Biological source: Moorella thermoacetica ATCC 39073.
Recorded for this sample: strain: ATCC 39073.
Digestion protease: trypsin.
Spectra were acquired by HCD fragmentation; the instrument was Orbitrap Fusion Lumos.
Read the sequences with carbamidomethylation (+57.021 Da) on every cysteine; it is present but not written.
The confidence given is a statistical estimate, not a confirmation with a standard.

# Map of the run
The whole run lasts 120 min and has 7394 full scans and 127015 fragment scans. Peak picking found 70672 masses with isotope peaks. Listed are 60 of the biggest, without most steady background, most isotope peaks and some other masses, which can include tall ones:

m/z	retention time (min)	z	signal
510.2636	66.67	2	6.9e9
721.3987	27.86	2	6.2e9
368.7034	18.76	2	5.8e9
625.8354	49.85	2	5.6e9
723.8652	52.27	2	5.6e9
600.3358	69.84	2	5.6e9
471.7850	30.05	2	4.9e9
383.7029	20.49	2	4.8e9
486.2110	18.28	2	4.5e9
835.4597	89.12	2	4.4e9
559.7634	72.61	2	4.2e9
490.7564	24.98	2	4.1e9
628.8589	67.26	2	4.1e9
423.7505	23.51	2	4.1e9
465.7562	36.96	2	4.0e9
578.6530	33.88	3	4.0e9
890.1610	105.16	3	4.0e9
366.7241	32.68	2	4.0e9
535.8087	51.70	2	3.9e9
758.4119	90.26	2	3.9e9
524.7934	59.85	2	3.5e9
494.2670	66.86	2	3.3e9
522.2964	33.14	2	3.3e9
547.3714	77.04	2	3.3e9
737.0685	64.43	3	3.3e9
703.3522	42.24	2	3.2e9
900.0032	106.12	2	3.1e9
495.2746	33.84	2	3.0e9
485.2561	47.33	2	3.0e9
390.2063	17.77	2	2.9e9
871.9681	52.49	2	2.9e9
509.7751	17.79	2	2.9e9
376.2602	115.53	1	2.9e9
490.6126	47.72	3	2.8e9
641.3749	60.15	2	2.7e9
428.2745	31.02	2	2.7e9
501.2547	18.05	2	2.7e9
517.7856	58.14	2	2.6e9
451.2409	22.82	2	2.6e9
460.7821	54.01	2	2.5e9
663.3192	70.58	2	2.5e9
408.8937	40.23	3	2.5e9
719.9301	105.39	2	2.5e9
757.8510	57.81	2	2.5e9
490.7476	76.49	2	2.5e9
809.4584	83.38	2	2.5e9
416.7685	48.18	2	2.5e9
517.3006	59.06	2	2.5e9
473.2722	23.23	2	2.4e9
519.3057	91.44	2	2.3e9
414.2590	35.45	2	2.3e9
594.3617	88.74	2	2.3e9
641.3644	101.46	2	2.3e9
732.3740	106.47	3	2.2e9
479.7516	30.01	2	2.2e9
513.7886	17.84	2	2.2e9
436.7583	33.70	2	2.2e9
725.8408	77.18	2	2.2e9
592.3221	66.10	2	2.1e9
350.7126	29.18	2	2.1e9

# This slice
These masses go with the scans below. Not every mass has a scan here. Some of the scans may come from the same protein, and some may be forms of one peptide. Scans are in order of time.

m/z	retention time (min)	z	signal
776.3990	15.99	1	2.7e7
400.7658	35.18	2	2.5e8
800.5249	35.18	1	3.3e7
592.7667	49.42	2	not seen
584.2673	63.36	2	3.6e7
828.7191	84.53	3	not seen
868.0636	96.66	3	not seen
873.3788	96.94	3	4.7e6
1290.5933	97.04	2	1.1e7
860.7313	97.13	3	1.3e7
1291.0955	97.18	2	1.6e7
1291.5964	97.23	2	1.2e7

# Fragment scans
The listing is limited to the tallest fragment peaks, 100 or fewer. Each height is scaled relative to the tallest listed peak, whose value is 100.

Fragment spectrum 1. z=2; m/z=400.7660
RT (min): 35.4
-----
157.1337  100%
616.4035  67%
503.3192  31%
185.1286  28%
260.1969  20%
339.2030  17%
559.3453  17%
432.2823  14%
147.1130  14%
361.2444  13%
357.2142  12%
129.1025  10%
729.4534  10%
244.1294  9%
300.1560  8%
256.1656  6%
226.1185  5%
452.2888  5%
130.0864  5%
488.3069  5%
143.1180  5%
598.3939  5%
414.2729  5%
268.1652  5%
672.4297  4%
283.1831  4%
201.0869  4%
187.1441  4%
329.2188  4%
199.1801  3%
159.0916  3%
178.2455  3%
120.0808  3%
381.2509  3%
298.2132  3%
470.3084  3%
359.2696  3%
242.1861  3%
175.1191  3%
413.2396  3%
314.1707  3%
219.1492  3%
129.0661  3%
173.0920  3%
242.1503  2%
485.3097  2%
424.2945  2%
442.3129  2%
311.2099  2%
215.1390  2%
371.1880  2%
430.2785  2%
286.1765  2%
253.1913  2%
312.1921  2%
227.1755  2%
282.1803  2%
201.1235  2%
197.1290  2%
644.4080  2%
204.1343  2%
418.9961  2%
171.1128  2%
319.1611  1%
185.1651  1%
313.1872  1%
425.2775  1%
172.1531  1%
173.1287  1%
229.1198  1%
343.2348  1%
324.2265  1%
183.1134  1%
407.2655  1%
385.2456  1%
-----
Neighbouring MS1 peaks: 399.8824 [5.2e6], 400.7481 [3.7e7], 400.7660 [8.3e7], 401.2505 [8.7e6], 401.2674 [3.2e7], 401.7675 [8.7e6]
Leading candidate: AILAATLK
ID confidence: 0.99
Protein: Ornithine carbamoyltransferase (Moth_1996, Q2RGZ7)
Fragment ions:
y1	147.1130
y2	260.1969
y3	361.2444
y4	432.2823
y5	503.3192
y6	616.4035
b2	185.1286
b3	298.2132
y1-H2O	129.1025
y1-NH3	130.0864
y2-H2O	242.1861
y3-H2O	343.2348
y4-H2O	414.2729
y5-H2O	485.3097
y6-H2O	598.3939
a2	157.1337
int. AT	173.0920
int. TL-CO	187.1441
int. TL-H2O	197.1290
int. IL-CO	199.1801
int. TL	215.1390
int. AAT-H2O	226.1185
int. IL	227.1755
int. AAT	244.1294
int. LAA	256.1656
int. ATL-H2O	268.1652
int. ATL	286.1765
int. LAAT	357.2142

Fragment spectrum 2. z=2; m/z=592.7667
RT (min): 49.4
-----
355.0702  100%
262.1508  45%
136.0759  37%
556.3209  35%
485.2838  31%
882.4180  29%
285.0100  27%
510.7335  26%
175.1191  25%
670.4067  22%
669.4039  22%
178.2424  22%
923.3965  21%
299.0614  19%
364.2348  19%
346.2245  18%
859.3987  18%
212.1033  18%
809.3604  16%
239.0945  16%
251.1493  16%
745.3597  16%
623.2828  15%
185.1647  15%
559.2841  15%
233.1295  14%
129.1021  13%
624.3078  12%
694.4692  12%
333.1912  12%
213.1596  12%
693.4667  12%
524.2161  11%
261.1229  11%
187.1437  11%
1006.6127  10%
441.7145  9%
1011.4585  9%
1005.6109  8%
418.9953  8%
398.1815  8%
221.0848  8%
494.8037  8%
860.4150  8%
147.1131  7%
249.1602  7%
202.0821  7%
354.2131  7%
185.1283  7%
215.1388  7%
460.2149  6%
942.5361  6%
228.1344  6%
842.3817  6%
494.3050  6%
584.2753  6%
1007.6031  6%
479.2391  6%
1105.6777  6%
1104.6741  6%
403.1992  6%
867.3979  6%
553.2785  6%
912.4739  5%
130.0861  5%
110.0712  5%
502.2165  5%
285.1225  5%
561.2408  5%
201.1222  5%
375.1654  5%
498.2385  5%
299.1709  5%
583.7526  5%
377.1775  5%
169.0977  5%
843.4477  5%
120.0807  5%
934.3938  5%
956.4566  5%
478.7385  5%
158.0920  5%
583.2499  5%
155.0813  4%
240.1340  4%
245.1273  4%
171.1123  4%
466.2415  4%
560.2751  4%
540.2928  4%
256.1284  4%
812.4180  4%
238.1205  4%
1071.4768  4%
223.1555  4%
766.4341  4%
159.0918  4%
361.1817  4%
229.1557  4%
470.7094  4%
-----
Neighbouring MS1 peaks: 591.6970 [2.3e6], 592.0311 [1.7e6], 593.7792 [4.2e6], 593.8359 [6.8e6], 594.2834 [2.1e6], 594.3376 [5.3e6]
Leading candidate: YPNWVM[Oxidation]DSR isolated at M+1
ID confidence: 0.99
Protein: Ornithine carbamoyltransferase (Moth_1996, Q2RGZ7)
Fragment ions:
y1	175.1191
y2	262.1508
y3	377.1775
y4	524.2161
y5	623.2828
y6	809.3604
y7	923.3965
y8++	510.7335
b2	261.1229
b3	375.1654
b4	561.2408
y1-NH3	158.0920
y2-NH3	245.1273
y4-CH4SO	460.2149
y5-CH4SO	559.2841
y6-CH4SO	745.3597
y8-CH4SO	956.4566
y8-NH3++	502.2165
a2	233.1295
prec-NH3++	583.7526
int. PNW	398.1815
Imm-Y	136.0759
Imm-W	159.0918

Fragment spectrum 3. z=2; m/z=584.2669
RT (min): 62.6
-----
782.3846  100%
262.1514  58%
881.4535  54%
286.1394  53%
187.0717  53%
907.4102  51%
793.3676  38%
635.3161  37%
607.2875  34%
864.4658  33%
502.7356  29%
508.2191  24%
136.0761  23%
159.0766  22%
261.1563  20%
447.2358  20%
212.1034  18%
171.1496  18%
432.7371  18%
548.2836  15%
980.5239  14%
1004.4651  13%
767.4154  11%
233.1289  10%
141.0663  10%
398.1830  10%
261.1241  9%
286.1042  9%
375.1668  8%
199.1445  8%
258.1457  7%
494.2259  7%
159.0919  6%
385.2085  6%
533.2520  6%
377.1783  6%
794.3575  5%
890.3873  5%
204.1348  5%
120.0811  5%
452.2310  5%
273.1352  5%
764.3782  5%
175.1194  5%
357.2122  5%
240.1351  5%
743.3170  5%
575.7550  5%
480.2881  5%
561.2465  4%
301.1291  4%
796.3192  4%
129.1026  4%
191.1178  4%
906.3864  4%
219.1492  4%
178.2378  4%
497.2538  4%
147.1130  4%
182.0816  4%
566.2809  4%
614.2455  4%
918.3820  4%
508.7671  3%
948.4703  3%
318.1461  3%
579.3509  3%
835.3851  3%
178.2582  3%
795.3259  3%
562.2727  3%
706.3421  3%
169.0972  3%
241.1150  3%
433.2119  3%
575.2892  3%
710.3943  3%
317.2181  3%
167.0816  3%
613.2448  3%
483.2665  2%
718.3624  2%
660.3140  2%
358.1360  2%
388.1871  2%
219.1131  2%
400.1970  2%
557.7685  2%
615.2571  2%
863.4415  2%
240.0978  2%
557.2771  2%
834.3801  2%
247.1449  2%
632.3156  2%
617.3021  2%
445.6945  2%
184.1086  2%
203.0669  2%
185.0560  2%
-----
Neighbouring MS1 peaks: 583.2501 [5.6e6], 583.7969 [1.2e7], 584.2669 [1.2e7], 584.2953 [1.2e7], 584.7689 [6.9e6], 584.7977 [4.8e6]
Leading candidate: YPNWVMDSR
ID confidence: 0.99
Protein: Ornithine carbamoyltransferase (Moth_1996, Q2RGZ7)
Fragment ions:
y1	175.1194
y2	262.1514
y3	377.1783
y4	508.2191
y5	607.2875
y6	793.3676
y7	907.4102
y8	1004.4651
y8++	502.7356
b2	261.1241
b3	375.1668
b4	561.2465
b5	660.3140
b7	906.3864
y7-NH3	890.3873
y7-NH3++	445.6945
y8-NH3++	494.2259
b3-NH3	358.1360
a2	233.1289
a4	533.2520
a5	632.3156
prec-NH3++	575.7550
int. PNW	398.1830
int. NWV	400.1970
int. PNWV	497.2538
int. PNWVMD	743.3170
Imm-Y	136.0761
Imm-W	159.0919
Probable co-eluting peptide: GEVVFSTWGGK (2+, m/z 583.80): y1 147.1130, b2 187.0717, y2 204.1348, y3 261.1563, b3 286.1394, b4 385.2085, y4 447.2358, y5 548.2836, y6 635.3161, y7 782.3846, y8 881.4535, y9 980.5239

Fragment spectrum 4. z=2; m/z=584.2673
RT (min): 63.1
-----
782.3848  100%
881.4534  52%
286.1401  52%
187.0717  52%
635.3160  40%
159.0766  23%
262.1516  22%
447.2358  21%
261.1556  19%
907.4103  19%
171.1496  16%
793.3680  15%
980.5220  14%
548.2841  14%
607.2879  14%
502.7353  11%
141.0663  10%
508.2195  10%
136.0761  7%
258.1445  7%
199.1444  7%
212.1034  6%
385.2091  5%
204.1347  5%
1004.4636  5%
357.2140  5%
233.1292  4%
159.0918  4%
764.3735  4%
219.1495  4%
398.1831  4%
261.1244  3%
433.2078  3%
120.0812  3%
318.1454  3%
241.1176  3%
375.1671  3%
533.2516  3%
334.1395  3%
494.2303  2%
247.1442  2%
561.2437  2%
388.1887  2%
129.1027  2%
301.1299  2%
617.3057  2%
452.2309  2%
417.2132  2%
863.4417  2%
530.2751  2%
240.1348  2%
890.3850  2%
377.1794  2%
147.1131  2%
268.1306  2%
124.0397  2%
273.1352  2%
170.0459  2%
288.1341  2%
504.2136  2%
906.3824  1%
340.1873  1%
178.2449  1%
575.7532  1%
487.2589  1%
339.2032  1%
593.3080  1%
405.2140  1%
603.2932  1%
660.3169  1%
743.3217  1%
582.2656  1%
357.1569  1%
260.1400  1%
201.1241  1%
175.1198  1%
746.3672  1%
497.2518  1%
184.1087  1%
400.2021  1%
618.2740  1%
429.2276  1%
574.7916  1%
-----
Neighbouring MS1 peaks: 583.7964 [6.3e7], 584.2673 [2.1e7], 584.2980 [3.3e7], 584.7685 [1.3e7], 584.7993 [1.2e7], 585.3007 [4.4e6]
Same precursor as scan 3. Shared peaks include scan 3's y2, y3, y4, y5, y6, y7, y8 and y8++.
Leading candidate: YPNWVMDSR
ID confidence: 0.99
Protein: Ornithine carbamoyltransferase (Moth_1996, Q2RGZ7)
Fragment ions:
y1	175.1198
y2	262.1516
y3	377.1794
y4	508.2195
y5	607.2879
y6	793.3680
y7	907.4103
y8	1004.4636
y8++	502.7353
b2	261.1244
b3	375.1671
b4	561.2437
b5	660.3169
b7	906.3824
y7-NH3	890.3850
b3-H2O	357.1569
a2	233.1292
a4	533.2516
prec-NH3++	575.7532
int. PNW	398.1831
int. NWV	400.2021
int. PNWV	497.2518
int. PNWVMD	743.3217
Imm-Y	136.0761
Imm-W	159.0918
Probable co-eluting peptide: GEVVFSTWGGK (2+, m/z 583.80): y1 147.1131, b2 187.0717, y2 204.1347, y3 261.1556, b3 286.1401, b4 385.2091, y4 447.2358, y5 548.2841, y6 635.3160, y7 782.3848, y8 881.4534, y9 980.5220

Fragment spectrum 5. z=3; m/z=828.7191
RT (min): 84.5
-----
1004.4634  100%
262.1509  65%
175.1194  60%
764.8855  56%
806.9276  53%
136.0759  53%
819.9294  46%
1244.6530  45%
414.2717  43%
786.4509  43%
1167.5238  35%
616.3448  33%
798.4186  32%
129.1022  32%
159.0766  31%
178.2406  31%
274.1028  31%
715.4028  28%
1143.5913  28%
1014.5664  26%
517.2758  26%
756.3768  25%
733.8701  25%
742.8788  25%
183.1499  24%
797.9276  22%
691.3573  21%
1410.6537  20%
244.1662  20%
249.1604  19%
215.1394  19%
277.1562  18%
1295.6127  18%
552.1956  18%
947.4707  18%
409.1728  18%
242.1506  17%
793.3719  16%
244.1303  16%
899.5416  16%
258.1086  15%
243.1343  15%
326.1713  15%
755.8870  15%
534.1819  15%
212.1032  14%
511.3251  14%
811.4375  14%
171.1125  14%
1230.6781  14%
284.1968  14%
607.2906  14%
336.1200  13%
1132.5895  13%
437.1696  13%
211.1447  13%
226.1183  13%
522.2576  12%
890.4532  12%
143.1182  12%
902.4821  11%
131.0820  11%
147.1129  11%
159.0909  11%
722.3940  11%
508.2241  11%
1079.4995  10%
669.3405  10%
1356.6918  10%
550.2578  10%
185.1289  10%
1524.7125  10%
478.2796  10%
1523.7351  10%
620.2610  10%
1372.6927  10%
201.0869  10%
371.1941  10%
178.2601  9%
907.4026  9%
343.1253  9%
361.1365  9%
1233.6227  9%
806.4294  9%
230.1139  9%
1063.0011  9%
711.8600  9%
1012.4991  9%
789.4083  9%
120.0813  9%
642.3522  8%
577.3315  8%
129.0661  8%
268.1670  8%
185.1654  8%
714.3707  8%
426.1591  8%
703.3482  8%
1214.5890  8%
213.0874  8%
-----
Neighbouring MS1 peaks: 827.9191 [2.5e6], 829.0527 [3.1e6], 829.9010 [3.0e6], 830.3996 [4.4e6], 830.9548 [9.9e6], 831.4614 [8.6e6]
Against scan 4, the neutral mass is about 1316.62 Da heavier. The peaks in common include that scan's y1, y2, y4, y5, y6, y7 and y8.
Leading candidate: TGSDTEGAELIDKYPNWVMDSR
ID confidence: 0.99
Protein: Ornithine carbamoyltransferase (Moth_1996, Q2RGZ7)
Fragment ions:
y1	175.1194
y2	262.1509
y4	508.2241
y5	607.2906
y6	793.3719
y7	907.4026
y8	1004.4634
y9	1167.5238
y10	1295.6127
y11	1410.6537
y12	1523.7351
y16++	947.4707
b2	159.0766
b4	361.1365
b4-H2O	343.1253
a2	131.0820
int. EGA	258.1086
int. GAEL	371.1941
Imm-Y	136.0759
Imm-W	159.0909

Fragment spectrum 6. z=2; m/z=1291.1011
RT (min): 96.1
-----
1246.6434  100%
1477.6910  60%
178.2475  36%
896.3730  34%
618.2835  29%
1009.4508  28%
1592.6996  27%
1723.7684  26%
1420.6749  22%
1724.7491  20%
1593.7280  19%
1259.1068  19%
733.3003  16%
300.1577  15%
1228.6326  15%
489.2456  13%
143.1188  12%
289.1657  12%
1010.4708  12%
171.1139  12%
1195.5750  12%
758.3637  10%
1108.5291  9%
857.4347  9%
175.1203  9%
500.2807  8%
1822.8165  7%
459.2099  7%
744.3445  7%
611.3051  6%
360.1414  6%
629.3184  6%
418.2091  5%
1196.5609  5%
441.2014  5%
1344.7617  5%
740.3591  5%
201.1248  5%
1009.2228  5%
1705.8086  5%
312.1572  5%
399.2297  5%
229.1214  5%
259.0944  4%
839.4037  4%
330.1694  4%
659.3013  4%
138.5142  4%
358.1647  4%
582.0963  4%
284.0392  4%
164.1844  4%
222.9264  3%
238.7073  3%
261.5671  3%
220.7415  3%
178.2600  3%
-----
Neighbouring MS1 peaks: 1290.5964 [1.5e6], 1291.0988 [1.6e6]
Leading candidate: GIEVTEEVMDGPQSVIYDEAENR isolated at M+1
ID confidence: 0.99
Protein: Ornithine carbamoyltransferase (Moth_1996, Q2RGZ7)
Fragment ions:
y1	175.1203
y2	289.1657
y3	418.2091
y4	489.2456
y5	618.2835
y6	733.3003
y7	896.3730
y8	1009.4508
y9	1108.5291
y10	1195.5750
y12	1420.6749
y13	1477.6910
y14	1592.6996
y15	1723.7684
y16	1822.8165
b2	171.1139
b3	300.1577
b4	399.2297
b5	500.2807
b6	629.3184
b7	758.3637
b8	857.4347
y21-H2O++	1196.5609
b6-H2O	611.3051
b7-H2O	740.3591
b8-H2O	839.4037
a2	143.1188
int. VT	201.1248
int. EV	229.1214
int. EE	259.0944
int. EVT-H2O	312.1572
int. EVT	330.1694
int. EEV	358.1647
int. TEE	360.1414
int. EVTE	459.2099

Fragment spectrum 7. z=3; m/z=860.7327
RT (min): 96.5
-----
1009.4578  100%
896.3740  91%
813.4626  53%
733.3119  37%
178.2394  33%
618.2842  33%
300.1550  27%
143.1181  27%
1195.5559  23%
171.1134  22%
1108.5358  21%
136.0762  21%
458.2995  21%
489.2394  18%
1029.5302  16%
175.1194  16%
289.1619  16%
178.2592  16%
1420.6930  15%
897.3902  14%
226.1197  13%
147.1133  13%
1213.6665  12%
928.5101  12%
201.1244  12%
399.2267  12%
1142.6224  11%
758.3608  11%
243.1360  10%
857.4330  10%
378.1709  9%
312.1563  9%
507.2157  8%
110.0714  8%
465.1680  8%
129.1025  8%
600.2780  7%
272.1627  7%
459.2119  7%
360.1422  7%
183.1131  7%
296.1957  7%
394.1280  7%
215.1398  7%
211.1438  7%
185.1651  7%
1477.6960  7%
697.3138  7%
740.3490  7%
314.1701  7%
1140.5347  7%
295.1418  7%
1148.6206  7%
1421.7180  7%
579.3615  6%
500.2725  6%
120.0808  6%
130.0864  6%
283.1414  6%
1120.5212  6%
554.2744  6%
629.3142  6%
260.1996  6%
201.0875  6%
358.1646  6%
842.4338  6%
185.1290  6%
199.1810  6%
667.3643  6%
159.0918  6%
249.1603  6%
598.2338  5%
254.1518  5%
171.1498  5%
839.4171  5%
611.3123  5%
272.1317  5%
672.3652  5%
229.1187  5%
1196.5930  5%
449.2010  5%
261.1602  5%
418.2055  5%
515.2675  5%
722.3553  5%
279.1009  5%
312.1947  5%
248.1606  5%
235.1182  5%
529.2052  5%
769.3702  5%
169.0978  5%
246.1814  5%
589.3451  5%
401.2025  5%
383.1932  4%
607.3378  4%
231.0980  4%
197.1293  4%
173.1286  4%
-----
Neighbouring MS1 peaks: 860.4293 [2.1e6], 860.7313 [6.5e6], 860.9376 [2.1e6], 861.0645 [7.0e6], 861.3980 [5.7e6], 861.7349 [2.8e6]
Leading candidate: GIEVTEEVMDGPQSVIYDEAENR
ID confidence: 0.99
Protein: Ornithine carbamoyltransferase (Moth_1996, Q2RGZ7)
Fragment ions:
y1	175.1194
y2	289.1619
y3	418.2055
y4	489.2394
y5	618.2842
y6	733.3119
y7	896.3740
y8	1009.4578
y9	1108.5358
y10	1195.5559
y12	1420.6930
y13	1477.6960
b2	171.1134
b3	300.1550
b4	399.2267
b5	500.2725
b6	629.3142
b7	758.3608
b8	857.4330
y2-NH3	272.1317
y5-H2O	600.2780
b6-H2O	611.3123
b7-H2O	740.3490
b8-H2O	839.4171
a2	143.1181
a3	272.1627
int. VT-CO	173.1286
int. VT-H2O	183.1131
int. EA	201.0875
int. VT	201.1244
int. IE-CO	215.1398
int. PQ	226.1197
int. EV	229.1187
int. TE	231.0980
int. IE	243.1360
int. GPQ	283.1414
int. EEV	358.1646
int. TEE	360.1422
int. EVTE	459.2119
Imm-Y	136.0762

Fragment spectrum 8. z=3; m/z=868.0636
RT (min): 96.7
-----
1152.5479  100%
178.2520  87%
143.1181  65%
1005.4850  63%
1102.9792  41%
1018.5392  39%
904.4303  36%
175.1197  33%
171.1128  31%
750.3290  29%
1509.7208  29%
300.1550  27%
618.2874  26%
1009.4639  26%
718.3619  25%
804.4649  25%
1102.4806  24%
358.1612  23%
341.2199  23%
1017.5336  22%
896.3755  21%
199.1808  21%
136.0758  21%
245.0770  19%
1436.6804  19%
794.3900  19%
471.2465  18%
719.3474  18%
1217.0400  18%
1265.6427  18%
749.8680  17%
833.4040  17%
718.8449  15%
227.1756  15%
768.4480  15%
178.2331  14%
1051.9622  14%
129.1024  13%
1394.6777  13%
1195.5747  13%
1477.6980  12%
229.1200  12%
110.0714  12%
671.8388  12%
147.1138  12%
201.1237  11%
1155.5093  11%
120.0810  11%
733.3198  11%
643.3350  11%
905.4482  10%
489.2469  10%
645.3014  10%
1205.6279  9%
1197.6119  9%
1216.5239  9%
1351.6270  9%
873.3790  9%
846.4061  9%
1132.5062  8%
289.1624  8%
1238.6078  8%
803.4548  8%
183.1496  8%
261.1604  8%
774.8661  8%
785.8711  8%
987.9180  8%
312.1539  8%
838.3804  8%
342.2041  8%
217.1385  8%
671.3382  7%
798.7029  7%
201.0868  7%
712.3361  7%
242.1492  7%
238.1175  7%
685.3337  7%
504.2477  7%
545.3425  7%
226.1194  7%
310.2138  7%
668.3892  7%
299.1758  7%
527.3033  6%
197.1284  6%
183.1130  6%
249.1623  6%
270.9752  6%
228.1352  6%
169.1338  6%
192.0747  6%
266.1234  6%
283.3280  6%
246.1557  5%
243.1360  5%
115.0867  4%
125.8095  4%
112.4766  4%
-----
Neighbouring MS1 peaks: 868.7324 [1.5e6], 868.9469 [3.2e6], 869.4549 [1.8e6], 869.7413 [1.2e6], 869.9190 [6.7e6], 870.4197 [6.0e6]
Relative to scan 7, the neutral mass is about 21.99 Da heavier. Shared peaks include that scan's y2, y4, y5, y6, y7, y8, y10 and y13.
Leading candidate: GIEVTEEVMDGPQSVIYDEAENR + a sodium ion in place of a proton (+21.982 Da) (site open)
ID confidence: 0.90
Protein: Ornithine carbamoyltransferase (Moth_1996, Q2RGZ7)
Fragment ions:
y1	175.1197
y2	289.1624
y4	489.2469
y5	618.2874
y6	733.3198
y7	896.3755
y8	1009.4639
y10	1195.5747
y13	1477.6980
y15++	873.3790
y18++	1051.9622
y19++	1102.4806
y21++	1216.5239
b2	171.1128
b3	300.1550
y6-H2O++	358.1612
a2	143.1181
int. IEV	342.2041
Imm-Y	136.0758
y19++ isotope	1102.9792

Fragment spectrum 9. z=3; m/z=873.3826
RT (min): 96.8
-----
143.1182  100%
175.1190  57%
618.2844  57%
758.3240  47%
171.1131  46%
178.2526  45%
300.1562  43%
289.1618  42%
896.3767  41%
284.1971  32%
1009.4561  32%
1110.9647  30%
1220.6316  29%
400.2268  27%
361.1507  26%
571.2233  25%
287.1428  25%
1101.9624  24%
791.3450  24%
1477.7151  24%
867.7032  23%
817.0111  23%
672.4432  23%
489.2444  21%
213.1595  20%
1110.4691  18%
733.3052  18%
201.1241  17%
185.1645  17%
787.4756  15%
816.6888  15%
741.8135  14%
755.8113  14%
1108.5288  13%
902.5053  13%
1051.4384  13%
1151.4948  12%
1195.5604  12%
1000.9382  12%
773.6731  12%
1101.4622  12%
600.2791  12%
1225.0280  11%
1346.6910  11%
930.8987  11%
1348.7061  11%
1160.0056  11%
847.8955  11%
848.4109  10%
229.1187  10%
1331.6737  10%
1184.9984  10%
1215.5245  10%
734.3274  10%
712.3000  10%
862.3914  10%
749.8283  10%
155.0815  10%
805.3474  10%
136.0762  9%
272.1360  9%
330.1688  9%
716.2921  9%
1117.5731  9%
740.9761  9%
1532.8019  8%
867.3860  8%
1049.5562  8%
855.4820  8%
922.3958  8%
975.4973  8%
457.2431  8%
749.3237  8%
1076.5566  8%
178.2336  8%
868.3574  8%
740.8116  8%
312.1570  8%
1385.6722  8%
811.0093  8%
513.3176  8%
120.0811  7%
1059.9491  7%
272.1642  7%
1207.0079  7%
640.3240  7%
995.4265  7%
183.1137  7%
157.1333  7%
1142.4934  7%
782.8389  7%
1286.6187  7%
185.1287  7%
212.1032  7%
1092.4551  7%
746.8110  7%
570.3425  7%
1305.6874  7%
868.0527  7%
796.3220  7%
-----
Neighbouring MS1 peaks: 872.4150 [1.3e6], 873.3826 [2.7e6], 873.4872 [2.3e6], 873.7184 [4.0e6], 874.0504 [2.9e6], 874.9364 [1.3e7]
Relative to scan 7, the neutral mass is about 37.95 Da heavier. The peaks in common include scan 7's y4, y5, y6, y7, y8, y9, y10 and y13. Moved by the same mass: that scan's b7 to 796.3220.
Leading candidate: GIEVTEEVMDGPQSVIYDEAENR plus a potassium ion in place of a proton (+37.956 Da), site not determined
ID confidence: 0.90
Protein: Ornithine carbamoyltransferase (Moth_1996, Q2RGZ7)
Fragment ions:
y1	175.1190
y2	289.1618
y4	489.2444
y5	618.2844
y6	733.3052
y7	896.3767
y8	1009.4561
y9	1108.5288
y10	1195.5604
y13	1477.7151
y15++	862.3914
y17++	995.4265
y18++	1059.9491
y19++	1110.4691
y20++	1160.0056
y20+++	773.6731
b2	171.1131
b3	300.1562
b7	796.3220
y2-NH3	272.1360
y5-H2O	600.2791
y6-NH3	716.2921
y18-NH3++	1051.4384
y19-H2O++	1101.4622
y19-NH3++	1101.9624
y20-NH3++	1151.4948
y21-H2O++	1215.5245
a2	143.1182
a3	272.1642
prec-H2O+++	867.3860
prec-NH3+++	867.7032
int. GP	155.0815
int. VT-H2O	183.1137
int. VI-CO	185.1645
int. VT	201.1241
int. VI	213.1595
int. EV	229.1187
int. EVT-H2O	312.1570
int. EVT	330.1688
Imm-Y	136.0762
y19++ isotope	1110.9647

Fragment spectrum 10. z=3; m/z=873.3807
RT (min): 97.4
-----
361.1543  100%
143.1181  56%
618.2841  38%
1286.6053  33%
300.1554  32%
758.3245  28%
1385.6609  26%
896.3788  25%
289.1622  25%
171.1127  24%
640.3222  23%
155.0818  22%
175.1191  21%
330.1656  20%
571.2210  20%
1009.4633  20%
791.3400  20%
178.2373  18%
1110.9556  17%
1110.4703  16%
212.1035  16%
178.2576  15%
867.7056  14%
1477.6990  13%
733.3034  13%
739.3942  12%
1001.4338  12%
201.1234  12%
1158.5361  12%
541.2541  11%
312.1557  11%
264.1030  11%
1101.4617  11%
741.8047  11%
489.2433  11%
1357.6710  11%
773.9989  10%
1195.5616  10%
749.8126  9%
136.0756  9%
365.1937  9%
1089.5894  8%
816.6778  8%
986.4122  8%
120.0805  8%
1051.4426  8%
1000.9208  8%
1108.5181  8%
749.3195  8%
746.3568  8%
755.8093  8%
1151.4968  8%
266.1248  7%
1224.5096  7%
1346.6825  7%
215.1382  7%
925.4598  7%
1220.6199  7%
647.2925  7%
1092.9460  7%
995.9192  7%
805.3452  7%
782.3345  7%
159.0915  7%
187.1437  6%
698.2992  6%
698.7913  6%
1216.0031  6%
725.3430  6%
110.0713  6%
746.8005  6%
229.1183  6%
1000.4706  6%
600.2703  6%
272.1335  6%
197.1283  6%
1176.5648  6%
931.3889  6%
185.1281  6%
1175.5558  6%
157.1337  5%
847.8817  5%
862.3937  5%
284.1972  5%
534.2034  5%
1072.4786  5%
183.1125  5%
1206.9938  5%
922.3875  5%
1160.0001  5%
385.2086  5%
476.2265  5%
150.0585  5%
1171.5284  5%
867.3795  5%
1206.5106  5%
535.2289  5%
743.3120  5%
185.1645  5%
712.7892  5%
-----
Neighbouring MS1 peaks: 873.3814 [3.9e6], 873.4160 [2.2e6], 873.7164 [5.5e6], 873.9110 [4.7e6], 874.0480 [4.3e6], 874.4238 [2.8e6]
Compared with scan 7, this peptide measures about 37.94 Da heavier. The peaks in common include scan 7's y4, y5, y6, y7, y8, y9, y10 and y13.
Leading candidate: GIEVTEEVMDGPQSVIYDEAENR plus a calcium ion in place of two protons (+37.947 Da), site not determined
ID confidence: 0.90
Protein: Ornithine carbamoyltransferase (Moth_1996, Q2RGZ7)
Fragment ions:
y1	175.1191
y2	289.1622
y4	489.2433
y5	618.2841
y6	733.3034
y7	896.3788
y8	1009.4633
y9	1108.5181
y10	1195.5616
y13	1477.6990
y15++	862.3937
y19++	1110.4703
y20++	1160.0001
y21++	1224.5096
y21+++	816.6778
b2	171.1127
b3	300.1554
y2-NH3	272.1335
y5-H2O	600.2703
y17-H2O++	986.4122
y19-H2O++	1101.4617
y20-NH3++	1151.4968
y21-NH3++	1216.0031
a2	143.1181
prec-H2O+++	867.3795
prec-NH3+++	867.7056
int. EVT-H2O	312.1557
int. EVT	330.1656
Imm-Y	136.0756

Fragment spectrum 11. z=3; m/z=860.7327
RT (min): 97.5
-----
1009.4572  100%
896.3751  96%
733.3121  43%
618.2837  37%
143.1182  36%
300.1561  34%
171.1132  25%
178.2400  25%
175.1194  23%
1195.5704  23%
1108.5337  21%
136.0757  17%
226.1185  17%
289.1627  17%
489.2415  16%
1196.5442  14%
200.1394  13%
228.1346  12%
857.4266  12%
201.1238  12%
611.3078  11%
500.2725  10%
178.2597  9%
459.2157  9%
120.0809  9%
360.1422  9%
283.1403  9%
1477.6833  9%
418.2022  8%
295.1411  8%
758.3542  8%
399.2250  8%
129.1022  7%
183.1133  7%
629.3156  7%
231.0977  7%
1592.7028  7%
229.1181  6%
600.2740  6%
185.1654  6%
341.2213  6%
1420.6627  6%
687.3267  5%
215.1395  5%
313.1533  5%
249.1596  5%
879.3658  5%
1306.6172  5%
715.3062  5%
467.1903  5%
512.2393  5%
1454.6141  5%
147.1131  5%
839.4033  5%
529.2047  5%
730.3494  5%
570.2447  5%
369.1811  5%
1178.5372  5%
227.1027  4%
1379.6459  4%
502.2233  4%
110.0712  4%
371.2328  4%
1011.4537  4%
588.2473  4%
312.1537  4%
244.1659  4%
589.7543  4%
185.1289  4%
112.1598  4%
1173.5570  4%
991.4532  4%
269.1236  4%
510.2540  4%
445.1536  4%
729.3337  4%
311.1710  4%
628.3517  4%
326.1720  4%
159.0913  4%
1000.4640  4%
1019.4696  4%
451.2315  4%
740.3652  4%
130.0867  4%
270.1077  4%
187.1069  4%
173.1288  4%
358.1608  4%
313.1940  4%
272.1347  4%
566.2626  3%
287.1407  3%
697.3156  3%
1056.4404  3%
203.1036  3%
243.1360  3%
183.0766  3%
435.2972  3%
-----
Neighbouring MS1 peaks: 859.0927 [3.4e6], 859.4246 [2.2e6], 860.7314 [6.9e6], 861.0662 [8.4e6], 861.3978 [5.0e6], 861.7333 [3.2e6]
Same precursor as scan 7. Recurring here: that scan's y5, y6, y7, y8, y9, y10, y12 and y13.
Leading candidate: GIEVTEEVMDGPQSVIYDEAENR
ID confidence: 0.99
Protein: Ornithine carbamoyltransferase (Moth_1996, Q2RGZ7)
Fragment ions:
y1	175.1194
y2	289.1627
y3	418.2022
y4	489.2415
y5	618.2837
y6	733.3121
y7	896.3751
y8	1009.4572
y9	1108.5337
y10	1195.5704
y12	1420.6627
y13	1477.6833
b2	171.1132
b3	300.1561
b4	399.2250
b5	500.2725
b6	629.3156
b7	758.3542
b8	857.4266
y2-NH3	272.1347
y5-H2O	600.2740
y6-H2O	715.3062
y8-H2O	991.4532
y10-NH3	1178.5372
y13-H2O++	730.3494
y21-H2O++	1196.5442
b6-H2O	611.3078
a2	143.1182
int. VT-CO	173.1288
int. VT-H2O	183.1133
int. SV	187.1069
int. VT	201.1238
int. TE-CO	203.1036
int. IE-CO	215.1395
int. PQ	226.1185
int. EV	229.1181
int. TE	231.0977
int. IE	243.1360
int. DGP	270.1077
int. GPQ	283.1403
int. PQS-H2O	295.1411
int. PQS	313.1533
int. EEV	358.1608
int. TEE	360.1422
int. DEAE	445.1536
Imm-Y	136.0757

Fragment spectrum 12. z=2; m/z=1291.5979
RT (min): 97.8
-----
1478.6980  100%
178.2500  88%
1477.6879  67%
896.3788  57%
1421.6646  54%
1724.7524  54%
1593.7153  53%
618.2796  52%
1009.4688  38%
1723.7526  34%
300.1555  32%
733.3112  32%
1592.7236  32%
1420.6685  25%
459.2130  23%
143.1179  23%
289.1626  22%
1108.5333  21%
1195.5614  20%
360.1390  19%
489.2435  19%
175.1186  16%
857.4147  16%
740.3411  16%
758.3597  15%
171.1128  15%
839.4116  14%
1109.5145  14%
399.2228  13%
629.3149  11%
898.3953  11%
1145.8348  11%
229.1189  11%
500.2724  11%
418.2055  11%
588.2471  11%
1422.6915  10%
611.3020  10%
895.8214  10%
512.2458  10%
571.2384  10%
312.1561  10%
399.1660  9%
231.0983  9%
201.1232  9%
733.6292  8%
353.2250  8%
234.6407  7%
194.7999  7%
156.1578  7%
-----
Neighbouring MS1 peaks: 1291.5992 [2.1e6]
Leading candidate: GIEVTEEVMDGPQSVIYDEAENR isolated at M+2
ID confidence: 0.99
Protein: Ornithine carbamoyltransferase (Moth_1996, Q2RGZ7)
Fragment ions:
y1	175.1186
y2	289.1626
y3	418.2055
y4	489.2435
y5	618.2796
y6	733.3112
y7	896.3788
y8	1009.4688
y9	1108.5333
y10	1195.5614
y12	1420.6685
y13	1477.6879
y14	1592.7236
y15	1723.7526
b2	171.1128
b3	300.1555
b4	399.2228
b5	500.2724
b6	629.3149
b7	758.3597
b8	857.4147
b6-H2O	611.3020
b7-H2O	740.3411
b8-H2O	839.4116
a2	143.1179
int. VT	201.1232
int. EV	229.1189
int. TE	231.0983
int. TEE	360.1390
y12 isotope	1421.6646
y13 isotope	1478.6980
y14 isotope	1593.7153
y15 isotope	1724.7524

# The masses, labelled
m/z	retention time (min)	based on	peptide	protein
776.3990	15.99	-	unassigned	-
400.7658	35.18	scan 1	AILAATLK	Ornithine carbamoyltransferase (Q2RGZ7)
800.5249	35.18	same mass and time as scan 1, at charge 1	AILAATLK	Ornithine carbamoyltransferase (Q2RGZ7)
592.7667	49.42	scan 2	YPNWVM[Oxidation]DSR isolated at M+1	Ornithine carbamoyltransferase (Q2RGZ7)
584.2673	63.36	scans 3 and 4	YPNWVMDSR	Ornithine carbamoyltransferase (Q2RGZ7)
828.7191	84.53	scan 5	TGSDTEGAELIDKYPNWVMDSR	Ornithine carbamoyltransferase (Q2RGZ7)
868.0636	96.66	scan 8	GIEVTEEVMDGPQSVIYDEAENR with a sodium ion in place of a proton (+21.982 Da) (unlocalised)	Ornithine carbamoyltransferase (Q2RGZ7)
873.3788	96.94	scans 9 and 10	GIEVTEEVMDGPQSVIYDEAENR plus a potassium ion in place of a proton (+37.956 Da), site not determined	Ornithine carbamoyltransferase (Q2RGZ7)
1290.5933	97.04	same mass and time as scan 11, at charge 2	GIEVTEEVMDGPQSVIYDEAENR	Ornithine carbamoyltransferase (Q2RGZ7)
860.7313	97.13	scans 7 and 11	GIEVTEEVMDGPQSVIYDEAENR	Ornithine carbamoyltransferase (Q2RGZ7)
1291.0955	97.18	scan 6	GIEVTEEVMDGPQSVIYDEAENR isolated at M+1	Ornithine carbamoyltransferase (Q2RGZ7)
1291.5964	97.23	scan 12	GIEVTEEVMDGPQSVIYDEAENR isolated at M+2	Ornithine carbamoyltransferase (Q2RGZ7)

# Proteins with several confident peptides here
- Scans 1, 2, 3, 4, 5, 6, 7, 8, 9, 10, 11 and 12: 4 peptides of Ornithine carbamoyltransferase (Moth_1996, Q2RGZ7). These scans cover residues 250-271, 291-313 and 319-326 of its 326 residues.